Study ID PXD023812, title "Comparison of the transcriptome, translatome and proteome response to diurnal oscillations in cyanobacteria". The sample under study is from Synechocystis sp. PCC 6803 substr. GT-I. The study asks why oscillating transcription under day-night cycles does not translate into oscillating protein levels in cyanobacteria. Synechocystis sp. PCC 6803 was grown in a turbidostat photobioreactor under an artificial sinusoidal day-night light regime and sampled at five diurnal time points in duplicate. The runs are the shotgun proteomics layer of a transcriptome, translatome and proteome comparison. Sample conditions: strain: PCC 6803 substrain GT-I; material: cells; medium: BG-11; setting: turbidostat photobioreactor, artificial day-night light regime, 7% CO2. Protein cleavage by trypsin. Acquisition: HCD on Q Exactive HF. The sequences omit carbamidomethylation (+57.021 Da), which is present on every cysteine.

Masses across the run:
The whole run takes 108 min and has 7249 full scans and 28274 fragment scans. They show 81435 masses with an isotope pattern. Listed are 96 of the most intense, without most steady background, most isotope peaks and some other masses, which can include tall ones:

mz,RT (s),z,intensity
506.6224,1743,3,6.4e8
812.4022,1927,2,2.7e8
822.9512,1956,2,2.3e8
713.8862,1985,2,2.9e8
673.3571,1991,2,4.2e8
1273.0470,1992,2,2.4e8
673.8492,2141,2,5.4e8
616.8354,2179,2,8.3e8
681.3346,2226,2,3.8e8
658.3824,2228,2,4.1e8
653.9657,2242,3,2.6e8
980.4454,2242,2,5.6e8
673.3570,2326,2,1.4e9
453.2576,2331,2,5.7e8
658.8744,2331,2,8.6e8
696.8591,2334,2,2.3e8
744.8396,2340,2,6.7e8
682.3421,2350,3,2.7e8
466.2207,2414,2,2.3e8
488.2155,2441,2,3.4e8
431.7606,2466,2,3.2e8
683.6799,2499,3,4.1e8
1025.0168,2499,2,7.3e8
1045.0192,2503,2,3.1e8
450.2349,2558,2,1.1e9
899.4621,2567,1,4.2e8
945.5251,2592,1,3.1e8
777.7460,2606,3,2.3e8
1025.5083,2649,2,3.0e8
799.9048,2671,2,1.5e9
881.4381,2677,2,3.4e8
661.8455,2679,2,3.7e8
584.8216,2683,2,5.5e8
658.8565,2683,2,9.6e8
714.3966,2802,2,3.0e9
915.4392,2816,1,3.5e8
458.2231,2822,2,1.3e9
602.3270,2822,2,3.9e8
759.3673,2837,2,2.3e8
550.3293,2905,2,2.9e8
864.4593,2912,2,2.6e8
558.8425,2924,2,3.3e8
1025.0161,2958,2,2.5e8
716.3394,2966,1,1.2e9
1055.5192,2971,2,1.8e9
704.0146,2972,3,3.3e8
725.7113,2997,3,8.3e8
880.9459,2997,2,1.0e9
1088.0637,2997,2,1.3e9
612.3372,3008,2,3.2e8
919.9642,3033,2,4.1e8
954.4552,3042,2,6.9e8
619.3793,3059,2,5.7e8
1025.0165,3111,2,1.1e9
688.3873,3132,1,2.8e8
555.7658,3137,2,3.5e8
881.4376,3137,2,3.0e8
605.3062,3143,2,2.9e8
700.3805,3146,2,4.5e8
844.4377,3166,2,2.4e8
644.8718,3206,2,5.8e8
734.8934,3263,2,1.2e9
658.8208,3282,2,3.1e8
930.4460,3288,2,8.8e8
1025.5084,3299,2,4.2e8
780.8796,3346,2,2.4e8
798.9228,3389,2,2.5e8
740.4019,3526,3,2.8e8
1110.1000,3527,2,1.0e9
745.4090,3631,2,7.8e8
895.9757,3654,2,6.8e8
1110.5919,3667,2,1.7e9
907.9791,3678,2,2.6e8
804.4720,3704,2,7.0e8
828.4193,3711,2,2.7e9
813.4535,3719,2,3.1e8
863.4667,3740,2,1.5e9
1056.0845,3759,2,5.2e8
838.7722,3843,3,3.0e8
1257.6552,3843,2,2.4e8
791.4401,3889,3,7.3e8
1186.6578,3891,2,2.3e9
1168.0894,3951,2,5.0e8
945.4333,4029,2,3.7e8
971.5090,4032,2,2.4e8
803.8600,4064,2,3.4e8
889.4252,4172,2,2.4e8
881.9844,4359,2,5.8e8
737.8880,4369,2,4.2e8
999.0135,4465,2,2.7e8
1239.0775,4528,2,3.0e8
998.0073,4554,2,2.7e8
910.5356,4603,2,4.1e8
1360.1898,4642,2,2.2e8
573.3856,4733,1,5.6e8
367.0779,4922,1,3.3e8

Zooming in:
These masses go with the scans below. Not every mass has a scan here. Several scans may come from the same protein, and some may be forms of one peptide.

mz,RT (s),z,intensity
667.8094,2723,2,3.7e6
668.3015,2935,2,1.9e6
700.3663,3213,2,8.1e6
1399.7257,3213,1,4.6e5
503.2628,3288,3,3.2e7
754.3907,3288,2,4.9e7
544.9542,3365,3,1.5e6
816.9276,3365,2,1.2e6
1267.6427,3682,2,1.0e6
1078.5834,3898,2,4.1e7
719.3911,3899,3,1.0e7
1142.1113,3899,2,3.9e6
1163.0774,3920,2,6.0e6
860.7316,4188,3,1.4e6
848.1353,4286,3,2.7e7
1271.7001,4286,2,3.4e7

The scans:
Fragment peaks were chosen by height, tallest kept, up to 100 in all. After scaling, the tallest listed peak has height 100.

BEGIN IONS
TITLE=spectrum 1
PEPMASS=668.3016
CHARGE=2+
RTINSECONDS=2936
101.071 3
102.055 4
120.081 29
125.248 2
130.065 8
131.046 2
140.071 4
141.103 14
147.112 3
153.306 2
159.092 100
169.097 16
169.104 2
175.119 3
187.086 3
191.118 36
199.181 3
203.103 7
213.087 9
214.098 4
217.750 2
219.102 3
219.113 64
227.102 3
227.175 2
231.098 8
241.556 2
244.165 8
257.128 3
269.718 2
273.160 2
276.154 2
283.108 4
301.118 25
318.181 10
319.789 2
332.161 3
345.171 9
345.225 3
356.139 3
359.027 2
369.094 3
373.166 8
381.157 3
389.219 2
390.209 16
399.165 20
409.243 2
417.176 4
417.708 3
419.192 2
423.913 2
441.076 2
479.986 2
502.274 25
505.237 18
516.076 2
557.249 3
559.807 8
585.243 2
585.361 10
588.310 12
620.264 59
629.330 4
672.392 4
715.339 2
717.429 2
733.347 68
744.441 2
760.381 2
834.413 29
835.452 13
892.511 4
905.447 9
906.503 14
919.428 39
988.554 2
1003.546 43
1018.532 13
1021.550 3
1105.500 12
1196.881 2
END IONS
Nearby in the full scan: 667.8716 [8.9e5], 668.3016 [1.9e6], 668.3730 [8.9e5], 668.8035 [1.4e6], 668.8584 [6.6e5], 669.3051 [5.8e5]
Candidate: ETWWLN(+0.98)DQSR
ID confidence: very strong, 99%
Alternatives: none found
From: Slr1506 protein (slr1506, P73946)
Peak annotations:
ion	m/z
imm. Q	101.071
a(1)	102.055
imm. W	159.092
y(1)	175.119
a(2)	203.103
b(2)-H2O	213.087
b(2)	231.098
internal WW-CO	345.171
internal WW	373.166
y(3)	390.209
b(3)-H2O	399.165
b(3)	417.176
y(4)	505.237
b(4)-H2O	585.243
y(5)	620.264
y(6)-H2O	715.339
y(6)	733.347
y(7)	919.428
y(8)	1105.500

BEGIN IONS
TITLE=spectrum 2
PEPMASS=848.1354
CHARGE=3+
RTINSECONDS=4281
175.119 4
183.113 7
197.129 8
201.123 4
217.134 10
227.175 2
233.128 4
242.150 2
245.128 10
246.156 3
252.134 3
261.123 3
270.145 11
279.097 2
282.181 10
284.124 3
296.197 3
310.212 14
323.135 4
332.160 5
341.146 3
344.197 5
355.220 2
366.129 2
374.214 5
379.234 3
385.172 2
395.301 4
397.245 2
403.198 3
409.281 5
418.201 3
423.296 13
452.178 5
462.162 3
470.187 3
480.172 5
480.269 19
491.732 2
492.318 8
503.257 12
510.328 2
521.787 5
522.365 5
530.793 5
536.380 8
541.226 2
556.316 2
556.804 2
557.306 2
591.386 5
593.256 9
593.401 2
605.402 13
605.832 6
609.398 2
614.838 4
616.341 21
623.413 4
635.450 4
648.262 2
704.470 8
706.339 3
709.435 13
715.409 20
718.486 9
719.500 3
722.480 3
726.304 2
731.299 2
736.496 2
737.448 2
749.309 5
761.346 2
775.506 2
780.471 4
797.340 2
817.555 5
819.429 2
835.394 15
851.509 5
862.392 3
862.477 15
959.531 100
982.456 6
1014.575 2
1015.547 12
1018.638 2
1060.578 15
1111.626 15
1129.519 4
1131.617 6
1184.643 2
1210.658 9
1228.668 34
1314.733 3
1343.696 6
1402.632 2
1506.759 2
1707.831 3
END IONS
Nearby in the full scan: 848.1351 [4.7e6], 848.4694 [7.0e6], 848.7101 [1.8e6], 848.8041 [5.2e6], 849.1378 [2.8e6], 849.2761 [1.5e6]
Candidate: VTVPVLLLGGSYDPATPFVLEQAR
ID confidence: strong, 95%
Alternatives: none found
From: Slr1506 protein (slr1506, P73946)
Peak annotations:
ion	m/z
y(1)	175.119
b(2)-H2O	183.113
internal VP	197.129
b(2)	201.123
internal PF-CO	217.134
internal LL	227.175
internal PF	245.128
y(2)	246.156
y(4)++	252.134
internal PAT	270.145
internal YD	279.097
b(3)-H2O	282.181
internal DPA	284.124
internal VPV	296.197
internal PVL	310.212
internal PFV	344.197
internal SYD	366.129
y(3)	374.214
b(4)-H2O	379.234
internal DPAT	385.172
b(4)	397.245
internal VPVL	409.281
internal PVLL	423.296
y(8)++	480.269
y(4)	503.257
y(9)-H2O++	521.787
y(9)++	530.793
internal PVLLL	536.380
y(10)-H2O++	557.306
b(6)-H2O	591.386
internal PVLLLG	593.401
y(11)-H2O++	605.832
b(6)	609.398
y(11)++	614.838
y(5)	616.341
b(7)-H2O	704.470
y(6)	715.409
b(7)	722.480
b(8)-H2O	817.555
y(7)	862.477
y(8)	959.531
b(11)-H2O	1018.638
y(9)	1060.578
y(10)	1131.617
y(11)-H2O	1210.658
y(11)	1228.668
b(13)	1314.733
y(12)	1343.696
y(13)	1506.759
y(16)	1707.831

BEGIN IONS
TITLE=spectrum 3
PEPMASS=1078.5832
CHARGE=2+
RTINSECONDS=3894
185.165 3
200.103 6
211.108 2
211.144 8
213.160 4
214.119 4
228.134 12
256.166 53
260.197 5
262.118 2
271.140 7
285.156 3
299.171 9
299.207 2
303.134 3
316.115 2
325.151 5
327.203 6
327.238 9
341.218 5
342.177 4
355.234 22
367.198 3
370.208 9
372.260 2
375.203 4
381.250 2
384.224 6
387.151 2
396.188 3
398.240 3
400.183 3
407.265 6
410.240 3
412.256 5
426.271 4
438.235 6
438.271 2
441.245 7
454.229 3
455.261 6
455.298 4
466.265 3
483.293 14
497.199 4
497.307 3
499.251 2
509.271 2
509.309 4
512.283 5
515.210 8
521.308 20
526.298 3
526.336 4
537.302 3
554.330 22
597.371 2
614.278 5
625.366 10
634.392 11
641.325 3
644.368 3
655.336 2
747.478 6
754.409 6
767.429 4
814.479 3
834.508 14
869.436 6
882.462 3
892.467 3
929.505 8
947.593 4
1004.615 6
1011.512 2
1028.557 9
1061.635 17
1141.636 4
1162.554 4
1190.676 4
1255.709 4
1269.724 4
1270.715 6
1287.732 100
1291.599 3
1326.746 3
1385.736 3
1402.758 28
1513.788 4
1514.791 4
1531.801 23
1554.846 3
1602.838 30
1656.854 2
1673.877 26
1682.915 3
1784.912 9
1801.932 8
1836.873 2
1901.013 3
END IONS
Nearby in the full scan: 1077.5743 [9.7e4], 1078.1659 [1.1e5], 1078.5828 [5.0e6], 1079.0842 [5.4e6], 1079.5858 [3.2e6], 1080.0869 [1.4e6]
Candidate: AAIVQAAEDPEGGLSLINFIK
ID confidence: very strong, 99%
Alternatives: none found
From: Slr1506 protein (slr1506, P73946)
Peak annotations:
ion	m/z
internal IV-CO	185.165
internal QA	200.103
internal IV	213.160
internal VQ	228.134
b(3)	256.166
y(2)	260.197
internal NF	262.118
internal QAA	271.140
internal VQA	299.171
internal AED	316.115
a(4)	327.238
internal IVQ	341.218
b(4)	355.234
internal VQAA	370.208
internal INF	375.203
internal AAED	387.151
internal QAAE	400.183
y(3)	407.265
internal AIVQ	412.256
internal PEGGL	454.229
a(5)	455.298
b(5)-NH3	466.265
b(5)	483.293
y(4)	521.308
a(6)	526.336
b(6)-NH3	537.302
b(6)	554.330
a(7)	597.371
b(7)	625.366
y(5)	634.392
y(12)++	644.368
y(6)	747.478
b(8)	754.409
y(7)	834.508
b(9)	869.436
y(17)-H2O++	892.467
y(8)	947.593
y(9)	1004.615
y(10)	1061.635
y(11)	1190.676
y(12)-H2O	1269.724
y(12)-NH3	1270.715
y(12)	1287.732
y(13)-NH3	1385.736
y(13)	1402.758
y(14)-H2O	1513.788
y(14)-H2O iso1	1514.791
y(14)	1531.801
y(15)	1602.838
y(16)-NH3	1656.854
y(16)	1673.877
y(17)-NH3	1784.912
y(17)	1801.932
y(18)	1901.013

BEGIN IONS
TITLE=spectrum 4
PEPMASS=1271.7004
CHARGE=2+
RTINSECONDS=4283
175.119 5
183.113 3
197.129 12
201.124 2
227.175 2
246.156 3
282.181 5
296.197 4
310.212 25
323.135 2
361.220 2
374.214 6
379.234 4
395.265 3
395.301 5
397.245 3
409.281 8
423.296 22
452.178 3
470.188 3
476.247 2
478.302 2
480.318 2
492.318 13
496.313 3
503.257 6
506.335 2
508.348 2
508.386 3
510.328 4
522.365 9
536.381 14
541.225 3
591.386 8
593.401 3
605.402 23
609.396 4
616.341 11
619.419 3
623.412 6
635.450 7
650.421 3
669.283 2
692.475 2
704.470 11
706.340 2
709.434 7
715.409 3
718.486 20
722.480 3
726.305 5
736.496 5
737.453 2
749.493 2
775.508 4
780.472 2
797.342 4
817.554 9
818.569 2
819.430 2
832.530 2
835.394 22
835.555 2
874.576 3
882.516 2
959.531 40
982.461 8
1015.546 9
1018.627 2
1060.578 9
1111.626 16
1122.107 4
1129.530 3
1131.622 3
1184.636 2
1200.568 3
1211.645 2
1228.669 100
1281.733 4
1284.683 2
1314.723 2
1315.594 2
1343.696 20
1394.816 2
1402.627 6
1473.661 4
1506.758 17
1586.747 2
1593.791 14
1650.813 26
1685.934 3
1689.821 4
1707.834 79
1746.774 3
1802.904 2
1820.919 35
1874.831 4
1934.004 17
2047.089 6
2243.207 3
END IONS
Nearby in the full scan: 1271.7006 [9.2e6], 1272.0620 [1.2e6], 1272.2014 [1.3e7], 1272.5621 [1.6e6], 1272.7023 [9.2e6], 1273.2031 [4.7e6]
The same neutral mass as scan 2, at another charge and at about the same time. Shared peaks include scan 2's y(6), y(8), y(9), y(10), y(11), y(12), y(13) and y(16).
Candidate: VTVPVLLLGGSYDPATPFVLEQAR
ID confidence: very strong, 99%
Alternatives: none found
From: Slr1506 protein (slr1506, P73946)
Peak annotations:
ion	m/z
y(1)	175.119
b(2)-H2O	183.113
internal VP	197.129
b(2)	201.124
internal LL	227.175
y(2)	246.156
b(3)-H2O	282.181
internal VPV	296.197
internal PVL	310.212
y(3)	374.214
b(4)-H2O	379.234
b(4)	397.245
internal VPVL	409.281
internal PVLL	423.296
b(5)-H2O	478.302
b(5)	496.313
y(4)	503.257
internal PVLLL	536.381
b(6)-H2O	591.386
internal PVLLLG	593.401
b(6)	609.396
y(5)	616.341
b(7)-H2O	704.470
y(6)	715.409
b(7)	722.480
b(8)-H2O	817.554
b(9)-H2O	874.576
y(8)	959.531
b(11)-H2O	1018.627
y(9)	1060.578
y(21)++	1122.107
y(10)	1131.622
y(11)-NH3	1211.645
y(11)	1228.669
b(13)	1314.723
y(12)	1343.696
y(13)	1506.758
y(14)	1593.791
y(15)	1650.813
y(16)-H2O	1689.821
y(16)	1707.834
y(17)-H2O	1802.904
y(17)	1820.919
y(18)	1934.004
y(19)	2047.089
y(21)	2243.207

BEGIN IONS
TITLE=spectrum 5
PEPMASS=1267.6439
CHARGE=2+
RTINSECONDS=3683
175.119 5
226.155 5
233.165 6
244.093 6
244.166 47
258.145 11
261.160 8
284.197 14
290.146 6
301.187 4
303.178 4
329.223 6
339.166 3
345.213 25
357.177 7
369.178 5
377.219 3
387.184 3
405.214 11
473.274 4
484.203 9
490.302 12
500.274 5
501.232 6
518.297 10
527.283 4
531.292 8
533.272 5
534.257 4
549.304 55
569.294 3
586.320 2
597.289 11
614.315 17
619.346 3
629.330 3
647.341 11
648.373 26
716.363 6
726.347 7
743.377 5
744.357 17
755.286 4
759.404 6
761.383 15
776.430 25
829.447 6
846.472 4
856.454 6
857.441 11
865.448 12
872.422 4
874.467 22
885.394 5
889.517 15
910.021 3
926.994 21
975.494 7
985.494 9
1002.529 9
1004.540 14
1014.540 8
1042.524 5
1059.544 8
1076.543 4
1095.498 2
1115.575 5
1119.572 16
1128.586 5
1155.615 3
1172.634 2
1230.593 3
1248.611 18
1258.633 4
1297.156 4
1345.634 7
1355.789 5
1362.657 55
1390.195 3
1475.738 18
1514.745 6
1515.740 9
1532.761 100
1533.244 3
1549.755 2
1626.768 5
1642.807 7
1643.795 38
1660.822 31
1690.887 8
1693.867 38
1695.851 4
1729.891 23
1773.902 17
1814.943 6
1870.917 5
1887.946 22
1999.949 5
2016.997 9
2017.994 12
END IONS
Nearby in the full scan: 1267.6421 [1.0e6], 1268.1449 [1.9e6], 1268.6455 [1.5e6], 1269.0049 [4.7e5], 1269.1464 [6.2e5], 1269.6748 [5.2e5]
Candidate: FLSGLENLQGLNEDDIQVGFTPK
ID confidence: very strong, 99%
Alternatives: none found
From: Poly(3-hydroxyalkanoate) polymerase subunit PhaC (phaC, P73390)
Peak annotations:
ion	m/z
y(2)-H2O	226.155
a(2)	233.165
internal EN	244.093
y(2)	244.166
internal LSG	258.145
b(2)	261.160
internal LEN-H2O	339.166
y(3)	345.213
internal LEN	357.177
a(4)	377.219
b(4)	405.214
a(5)	490.302
b(5)	518.297
y(5)-H2O	531.292
y(5)	549.304
a(6)	619.346
b(6)-H2O	629.330
b(6)	647.341
y(6)	648.373
b(7)-H2O	743.377
b(7)-NH3	744.357
y(7)-NH3	759.404
b(7)	761.383
y(7)	776.430
a(8)	846.472
b(8)-H2O	856.454
b(8)-NH3	857.441
b(8)	874.467
y(8)	889.517
b(9)-NH3	985.494
b(9)	1002.529
y(9)	1004.540
b(10)-NH3	1042.524
b(10)	1059.544
y(10)	1119.572
b(11)-NH3	1155.615
b(11)	1172.634
y(11)-H2O	1230.593
y(11)	1248.611
parent-H2O++	1258.633
y(12)-NH3	1345.634
y(12)	1362.657
y(13)	1475.738
y(14)-H2O	1514.745
y(14)-NH3	1515.740
y(14)	1532.761
y(15)-H2O	1642.807
y(15)-NH3	1643.795
y(15)	1660.822
y(16)	1773.902
y(17)-NH3	1870.917
y(17)	1887.946
y(18)-NH3	1999.949
y(18)	2016.997
y(18) iso1	2017.994

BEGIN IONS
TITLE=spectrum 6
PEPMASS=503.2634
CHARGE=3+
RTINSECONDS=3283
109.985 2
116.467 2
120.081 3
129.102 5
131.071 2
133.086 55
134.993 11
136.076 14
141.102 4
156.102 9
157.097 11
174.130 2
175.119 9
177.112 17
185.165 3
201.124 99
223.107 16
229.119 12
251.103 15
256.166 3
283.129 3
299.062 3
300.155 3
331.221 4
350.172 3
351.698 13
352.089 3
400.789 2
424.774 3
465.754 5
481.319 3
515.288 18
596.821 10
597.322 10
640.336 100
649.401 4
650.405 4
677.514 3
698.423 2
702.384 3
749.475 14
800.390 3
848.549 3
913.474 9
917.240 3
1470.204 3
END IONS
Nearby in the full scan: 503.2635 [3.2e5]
Candidate: DISYVIDELERR
ID confidence: very strong, 99%
Alternatives: none found
From: Slr1506 protein (slr1506, P73946)
Peak annotations:
ion	m/z
imm. Y	136.076
y(1)	175.119
a(2)	201.124
internal SY-CO	223.107
b(2)	229.119
internal SY	251.103
y(2)	331.221
internal SYV	350.172
y(5)++	351.698
y(7)++	465.754
y(8)++	515.288
y(9)++	596.821
y(9)++ iso1	597.322
y(10)++	640.336
y(5)	702.384
y(6)-NH3	800.390
y(7)-NH3	913.474

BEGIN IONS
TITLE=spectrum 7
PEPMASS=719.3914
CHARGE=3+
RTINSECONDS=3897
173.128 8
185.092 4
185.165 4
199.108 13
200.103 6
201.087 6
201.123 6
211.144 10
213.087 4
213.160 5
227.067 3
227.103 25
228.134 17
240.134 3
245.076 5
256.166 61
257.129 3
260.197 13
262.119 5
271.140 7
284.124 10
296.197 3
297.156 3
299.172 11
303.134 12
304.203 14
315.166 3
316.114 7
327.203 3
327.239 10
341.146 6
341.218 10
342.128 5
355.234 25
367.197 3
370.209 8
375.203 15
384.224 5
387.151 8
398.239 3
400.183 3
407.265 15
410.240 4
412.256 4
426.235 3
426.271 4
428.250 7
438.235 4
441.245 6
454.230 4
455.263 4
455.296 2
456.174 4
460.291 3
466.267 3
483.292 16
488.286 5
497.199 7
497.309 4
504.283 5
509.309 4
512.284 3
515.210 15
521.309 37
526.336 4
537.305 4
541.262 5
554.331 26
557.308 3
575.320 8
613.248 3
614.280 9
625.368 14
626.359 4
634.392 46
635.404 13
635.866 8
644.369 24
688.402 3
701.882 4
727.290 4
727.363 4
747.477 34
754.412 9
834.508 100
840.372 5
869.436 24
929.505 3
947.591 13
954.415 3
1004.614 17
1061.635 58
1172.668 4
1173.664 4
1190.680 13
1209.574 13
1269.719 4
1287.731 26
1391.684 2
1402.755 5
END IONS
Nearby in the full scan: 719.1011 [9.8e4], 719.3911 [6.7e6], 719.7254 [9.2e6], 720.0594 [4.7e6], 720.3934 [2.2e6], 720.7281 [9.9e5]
The same neutral mass as scan 3, at another charge and at about the same time. Recurring here: that scan's y(7), y(8), y(9), y(10), y(11), y(12), y(12)++ and y(13).
Candidate: AAIVQAAEDPEGGLSLINFIK
ID confidence: very strong, 99%
Alternatives: none found
From: Slr1506 protein (slr1506, P73946)
Peak annotations:
ion	m/z
internal LS-CO	173.128
internal DP-CO	185.092
internal IV-CO	185.165
internal PE-CO	199.108
internal QA	200.103
internal AE	201.087
internal LS	201.123
internal DP	213.087
internal IV	213.160
internal ED-H2O	227.067
internal PE	227.103
internal VQ	228.134
internal ED	245.076
b(3)	256.166
y(2)	260.197
internal NF	262.119
internal QAA	271.140
internal PEG	284.124
internal VQA	299.172
internal GGLS	315.166
internal AED	316.114
a(4)	327.239
internal PEGG	341.146
internal IVQ	341.218
internal EDP	342.128
b(4)	355.234
internal VQAA	370.209
internal INF	375.203
internal AAED	387.151
internal QAAE	400.183
y(3)	407.265
internal AIVQ	412.256
internal SLIN	428.250
internal PEGGL	454.230
a(5)	455.296
b(5)-NH3	466.267
b(5)	483.292
internal LINF	488.286
y(4)-NH3	504.283
y(4)	521.309
a(6)	526.336
b(6)-NH3	537.305
internal PEGGLS	541.262
b(6)	554.331
b(7)	625.368
y(5)	634.392
y(12)++	644.369
y(13)++	701.882
y(6)	747.477
b(8)	754.412
y(7)	834.508
b(9)	869.436
y(8)	947.591
y(9)	1004.614
y(10)	1061.635
y(11)-H2O	1172.668
y(11)-H2O iso1	1173.664
y(11)	1190.680
b(13)	1209.574
y(12)-H2O	1269.719
y(12)	1287.731
b(15)-H2O	1391.684
y(13)	1402.755

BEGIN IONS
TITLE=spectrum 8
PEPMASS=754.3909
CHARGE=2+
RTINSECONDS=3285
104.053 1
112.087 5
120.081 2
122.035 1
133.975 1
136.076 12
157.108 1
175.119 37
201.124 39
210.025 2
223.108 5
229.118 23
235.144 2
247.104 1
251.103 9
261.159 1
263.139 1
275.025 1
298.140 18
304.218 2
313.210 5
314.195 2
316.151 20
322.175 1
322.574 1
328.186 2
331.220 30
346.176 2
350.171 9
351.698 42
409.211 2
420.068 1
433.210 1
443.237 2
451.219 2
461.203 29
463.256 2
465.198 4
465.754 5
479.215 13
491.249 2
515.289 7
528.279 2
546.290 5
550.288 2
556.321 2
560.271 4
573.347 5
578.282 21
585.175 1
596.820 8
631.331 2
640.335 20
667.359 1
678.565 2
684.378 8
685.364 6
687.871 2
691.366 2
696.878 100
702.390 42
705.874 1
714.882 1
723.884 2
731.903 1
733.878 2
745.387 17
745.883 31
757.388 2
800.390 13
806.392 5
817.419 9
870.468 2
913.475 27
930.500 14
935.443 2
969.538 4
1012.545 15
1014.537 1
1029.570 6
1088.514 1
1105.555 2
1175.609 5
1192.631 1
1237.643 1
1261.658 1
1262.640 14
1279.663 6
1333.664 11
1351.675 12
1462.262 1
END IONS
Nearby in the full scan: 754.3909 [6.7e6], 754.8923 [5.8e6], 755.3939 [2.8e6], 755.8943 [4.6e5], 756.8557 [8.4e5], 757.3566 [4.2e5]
Same neutral mass as scan 6, in a different charge state and at about the same time. Shared peaks include scan 6's b(2), y(1), y(2), y(5), y(7)++, y(8)++, y(9)++ and y(10)++.
Candidate: DISYVIDELERR
ID confidence: very strong, 99%
Alternatives: none found
From: Slr1506 protein (slr1506, P73946)
Peak annotations:
ion	m/z
imm. R-NH3	112.087
imm. Y	136.076
y(1)-H2O	157.108
y(1)	175.119
a(2)	201.124
internal SY-CO	223.108
b(2)	229.118
internal YV-CO	235.144
internal SY	251.103
internal YV	263.139
b(3)-H2O	298.140
y(2)-H2O	313.210
y(2)-NH3	314.195
b(3)	316.151
internal VID	328.186
y(2)	331.220
internal SYV	350.171
y(6)++	409.211
y(3)-NH3	443.237
a(4)	451.219
b(4)-H2O	461.203
internal ISYV	463.256
y(7)++	465.754
b(4)	479.215
internal YVID	491.249
y(8)++	515.289
internal ELER	528.279
a(5)	550.288
y(4)-NH3	556.321
b(5)-H2O	560.271
y(4)	573.347
b(5)	578.282
y(9)++	596.820
y(10)-H2O++	631.331
y(10)++	640.335
y(5)-H2O	684.378
y(5)-NH3	685.364
y(11)-H2O++	687.871
b(6)	691.366
y(11)++	696.878
y(5)	702.390
parent-H2O++	745.387
parent-NH3++	745.883
y(6)-NH3	800.390
b(7)	806.392
y(6)	817.419
y(7)-NH3	913.475
y(7)	930.500
b(8)	935.443
y(8)-NH3	1012.545
y(8)	1029.570
y(9)-NH3	1175.609
y(9)	1192.631
y(10)-H2O	1261.658
y(10)-NH3	1262.640
y(10)	1279.663
b(11)	1333.664

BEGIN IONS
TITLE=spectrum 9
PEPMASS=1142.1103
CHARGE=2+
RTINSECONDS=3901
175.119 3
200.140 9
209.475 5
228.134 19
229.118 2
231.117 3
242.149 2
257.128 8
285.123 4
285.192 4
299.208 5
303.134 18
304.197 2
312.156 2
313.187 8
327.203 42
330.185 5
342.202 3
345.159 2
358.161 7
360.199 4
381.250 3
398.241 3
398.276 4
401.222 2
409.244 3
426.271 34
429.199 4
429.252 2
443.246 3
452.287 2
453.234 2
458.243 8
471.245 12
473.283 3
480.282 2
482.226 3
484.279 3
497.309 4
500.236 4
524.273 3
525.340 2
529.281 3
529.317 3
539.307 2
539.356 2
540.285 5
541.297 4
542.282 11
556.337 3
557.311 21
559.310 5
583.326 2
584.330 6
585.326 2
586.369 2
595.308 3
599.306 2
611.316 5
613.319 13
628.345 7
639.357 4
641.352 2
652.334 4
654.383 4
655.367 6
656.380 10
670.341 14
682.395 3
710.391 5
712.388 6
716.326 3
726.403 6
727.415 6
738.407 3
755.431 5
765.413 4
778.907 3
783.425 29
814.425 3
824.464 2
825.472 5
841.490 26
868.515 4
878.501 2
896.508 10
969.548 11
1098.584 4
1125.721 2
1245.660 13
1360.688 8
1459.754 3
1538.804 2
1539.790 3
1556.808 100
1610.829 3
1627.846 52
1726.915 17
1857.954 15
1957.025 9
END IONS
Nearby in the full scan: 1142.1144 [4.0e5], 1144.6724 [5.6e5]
Candidate: NLVVMVAPVDFEQPGTLLNAR
ID confidence: very strong, 99%
Alternatives: none found
From: Poly(3-hydroxyalkanoate) polymerase subunit PhaC (phaC, P73390)
Peak annotations:
ion	m/z
y(1)	175.119
a(2)	200.140
b(2)	228.134
internal VM	231.117
a(3)	299.208
internal PVD	312.156
b(3)	327.203
internal VVM	330.185
y(3)	360.199
a(4)	398.276
internal VMVA	401.222
b(4)-NH3	409.244
b(4)	426.271
internal VVMV	429.252
y(4)	473.283
a(5)	529.317
b(5)-H2O	539.307
b(5)-NH3	540.285
b(5)	557.311
y(5)	586.369
b(6)-NH3	639.357
b(6)	656.380
b(7)-NH3	710.391
internal PVDFEQ	716.326
b(7)	727.415
y(14)++	778.907
y(15)++	814.425
b(8)	824.464
y(8)	841.490
y(9)	969.548
y(10)	1098.584
y(11)	1245.660
y(12)	1360.688
y(13)	1459.754
y(14)-H2O	1538.804
b(14)	1539.790
y(14)	1556.808
y(15)-NH3	1610.829
y(15)	1627.846
y(16)	1726.915
y(17)	1857.954
y(18)	1957.025

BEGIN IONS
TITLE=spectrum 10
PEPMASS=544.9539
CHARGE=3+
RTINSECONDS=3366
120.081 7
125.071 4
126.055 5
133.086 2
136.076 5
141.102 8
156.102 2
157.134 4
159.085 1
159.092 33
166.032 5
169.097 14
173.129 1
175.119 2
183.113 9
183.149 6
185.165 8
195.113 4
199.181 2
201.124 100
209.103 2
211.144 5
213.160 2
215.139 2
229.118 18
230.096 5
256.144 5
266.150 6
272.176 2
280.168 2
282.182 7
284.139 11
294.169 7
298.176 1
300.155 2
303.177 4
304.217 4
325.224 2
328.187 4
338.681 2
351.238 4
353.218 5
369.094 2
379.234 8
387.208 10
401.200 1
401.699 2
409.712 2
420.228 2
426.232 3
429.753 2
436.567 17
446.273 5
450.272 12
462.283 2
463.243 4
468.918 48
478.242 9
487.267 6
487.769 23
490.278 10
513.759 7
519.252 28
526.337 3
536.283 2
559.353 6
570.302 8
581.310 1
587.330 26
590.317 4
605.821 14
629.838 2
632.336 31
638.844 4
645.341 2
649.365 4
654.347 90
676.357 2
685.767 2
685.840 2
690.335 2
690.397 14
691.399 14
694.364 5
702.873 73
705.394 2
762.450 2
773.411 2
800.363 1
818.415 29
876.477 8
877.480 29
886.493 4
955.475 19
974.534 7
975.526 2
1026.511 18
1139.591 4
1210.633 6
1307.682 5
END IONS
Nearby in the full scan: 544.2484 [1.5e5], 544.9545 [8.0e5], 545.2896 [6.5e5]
Candidate: DLPPAIAHWLSERQ
ID confidence: very strong, 99%
Alternatives: none found
From: Poly(3-hydroxyalkanoate) polymerase subunit PhaC (phaC, P73390)
Peak annotations:
ion	m/z
internal PA-CO	141.102
imm. W	159.092
internal PA	169.097
internal LP-CO	183.149
internal PP	195.113
a(2)	201.124
internal AH	209.103
internal LP	211.144
b(2)	229.118
internal PPA	266.150
internal PAI	282.182
a(3)	298.176
y(2)	303.177
internal PAIA	353.218
internal LPPA	379.234
y(6)-NH3++	401.200
y(6)++	409.712
y(11)+++	436.567
internal PPAIA	450.272
y(12)+++	468.918
y(7)++	478.242
internal PAIAH	490.278
y(8)++	513.759
y(4)	519.252
y(9)++	570.302
internal PPAIAH	587.330
y(10)++	605.821
y(5)	632.336
y(11)-H2O++	645.341
y(11)++	654.347
internal PAIAHW	676.357
y(12)-NH3++	694.364
y(12)++	702.873
y(6)	818.415
y(7)	955.475
y(8)	1026.511
y(9)	1139.591
y(10)	1210.633
y(11)	1307.682

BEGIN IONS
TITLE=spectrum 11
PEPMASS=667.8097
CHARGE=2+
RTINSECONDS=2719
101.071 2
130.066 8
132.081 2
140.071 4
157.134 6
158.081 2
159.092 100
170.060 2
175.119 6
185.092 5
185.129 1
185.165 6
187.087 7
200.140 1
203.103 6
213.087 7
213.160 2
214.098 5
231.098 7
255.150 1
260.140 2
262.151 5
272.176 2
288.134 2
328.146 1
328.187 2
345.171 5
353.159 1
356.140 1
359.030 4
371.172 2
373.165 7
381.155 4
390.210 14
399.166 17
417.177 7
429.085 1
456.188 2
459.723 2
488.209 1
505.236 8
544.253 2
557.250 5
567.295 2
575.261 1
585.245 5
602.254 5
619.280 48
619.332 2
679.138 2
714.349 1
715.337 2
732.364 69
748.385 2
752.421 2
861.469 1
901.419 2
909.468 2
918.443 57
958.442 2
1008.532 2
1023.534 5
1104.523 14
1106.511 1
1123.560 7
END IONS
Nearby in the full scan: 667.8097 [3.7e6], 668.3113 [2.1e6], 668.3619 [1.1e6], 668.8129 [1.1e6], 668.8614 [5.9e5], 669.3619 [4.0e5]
Against scan 1, the neutral mass is about 0.98 Da lighter. The peaks in common include scan 1's b(2), b(3), y(1), y(3) and y(4). Moved by the same mass: that scan's y(5) to 619.280, y(6) to 732.364, y(7) to 918.443, y(8) to 1104.523.
Candidate: ETWWLNDQSR
ID confidence: very strong, 99%
Alternatives: none found
From: Slr1506 protein (slr1506, P73946)
Peak annotations:
ion	m/z
imm. Q	101.071
imm. W	159.092
y(1)	175.119
a(2)	203.103
b(2)-H2O	213.087
b(2)	231.098
internal TW-CO	260.140
y(2)	262.151
internal TW	288.134
internal WW-CO	345.171
internal WW	373.165
y(3)	390.210
b(3)-H2O	399.166
b(3)	417.177
y(7)++	459.723
y(4)-NH3	488.209
y(4)	505.236
y(8)-NH3++	544.253
b(4)-H2O	585.245
y(5)-NH3	602.254
y(5)	619.280
y(6)-H2O	714.349
y(6)-NH3	715.337
y(6)	732.364
y(7)-NH3	901.419
y(7)	918.443
y(8)	1104.523
Probably co-isolated: VIDFIESGGGITK [z=2] - b(2) 213.160, b(3) 328.187, y(8) 748.385, y(9) 861.469, y(10) 1008.532, y(11) 1123.560

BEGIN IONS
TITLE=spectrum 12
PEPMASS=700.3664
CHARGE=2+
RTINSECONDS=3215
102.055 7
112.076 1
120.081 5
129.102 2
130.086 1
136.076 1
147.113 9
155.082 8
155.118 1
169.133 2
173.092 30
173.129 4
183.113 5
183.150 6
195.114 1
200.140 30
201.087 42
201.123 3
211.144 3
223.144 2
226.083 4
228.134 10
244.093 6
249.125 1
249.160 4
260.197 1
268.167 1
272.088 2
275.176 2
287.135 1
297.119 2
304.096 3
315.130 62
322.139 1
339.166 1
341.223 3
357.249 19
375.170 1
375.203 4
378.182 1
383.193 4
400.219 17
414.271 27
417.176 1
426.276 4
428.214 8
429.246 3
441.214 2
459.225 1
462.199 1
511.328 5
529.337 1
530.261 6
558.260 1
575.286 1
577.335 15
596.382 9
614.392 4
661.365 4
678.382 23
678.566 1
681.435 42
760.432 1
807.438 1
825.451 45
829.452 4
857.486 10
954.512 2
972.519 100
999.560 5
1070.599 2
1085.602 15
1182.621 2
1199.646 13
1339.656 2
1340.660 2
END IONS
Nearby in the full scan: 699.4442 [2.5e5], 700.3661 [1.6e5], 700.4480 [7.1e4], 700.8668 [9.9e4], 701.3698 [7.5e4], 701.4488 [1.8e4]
Candidate: AENIFFTYGPIK
ID confidence: very strong, 99%
Alternatives: none found
From: Slr1506 protein (slr1506, P73946)
Peak annotations:
ion	m/z
imm. E	102.055
imm. F	120.081
y(1)-H2O	129.102
y(1)-NH3	130.086
imm. Y	136.076
y(1)	147.113
internal GP	155.082
a(2)	173.092
internal PI-CO	183.150
internal NI-CO	200.140
b(2)	201.087
internal PI	211.144
internal EN-H2O	226.083
internal NI	228.134
internal EN	244.093
internal FT	249.125
y(2)	260.197
internal GPI	268.167
a(3)	287.135
b(3)-H2O	297.119
b(3)	315.130
internal TYG	322.139
y(3)	357.249
internal NIF	375.203
a(4)	400.219
y(4)	414.271
b(4)	428.214
b(5)-NH3	558.260
b(5)	575.286
y(5)	577.335
y(6)	678.382
y(7)-H2O	807.438
y(7)	825.451
y(8)-H2O	954.512
y(8)	972.519
y(9)	1085.602
y(10)-NH3	1182.621
y(10)	1199.646

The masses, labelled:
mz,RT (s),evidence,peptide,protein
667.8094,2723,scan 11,ETWWLNDQSR,Slr1506 protein (P73946)
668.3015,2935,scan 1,ETWWLN(+0.98)DQSR,Slr1506 protein (P73946)
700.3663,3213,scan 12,AENIFFTYGPIK,Slr1506 protein (P73946)
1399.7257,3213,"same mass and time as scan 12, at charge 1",AENIFFTYGPIK,Slr1506 protein (P73946)
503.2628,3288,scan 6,DISYVIDELERR,Slr1506 protein (P73946)
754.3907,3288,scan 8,DISYVIDELERR,Slr1506 protein (P73946)
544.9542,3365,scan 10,DLPPAIAHWLSERQ,phaC
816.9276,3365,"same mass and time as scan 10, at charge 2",DLPPAIAHWLSERQ,phaC
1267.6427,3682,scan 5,FLSGLENLQGLNEDDIQVGFTPK,phaC
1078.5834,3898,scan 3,AAIVQAAEDPEGGLSLINFIK,Slr1506 protein (P73946)
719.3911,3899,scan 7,AAIVQAAEDPEGGLSLINFIK,Slr1506 protein (P73946)
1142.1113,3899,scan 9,NLVVMVAPVDFEQPGTLLNAR,phaC
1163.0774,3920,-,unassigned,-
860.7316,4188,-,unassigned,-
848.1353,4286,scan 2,VTVPVLLLGGSYDPATPFVLEQAR,Slr1506 protein (P73946)
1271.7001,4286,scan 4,VTVPVLLLGGSYDPATPFVLEQAR,Slr1506 protein (P73946)

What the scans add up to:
- Scans 1, 2, 3, 4, 6, 7, 8, 11 and 12: 5 peptides of Slr1506 protein (slr1506, P73946). These scans cover residues 77-88, 175-195, 263-272, 357-368 and 465-488 of its 622 residues.
- Scans 5, 9 and 10: 3 peptides of Poly(3-hydroxyalkanoate) polymerase subunit PhaC (phaC, P73390). These scans cover residues 37-59, 183-203 and 365-378 of its 378 residues.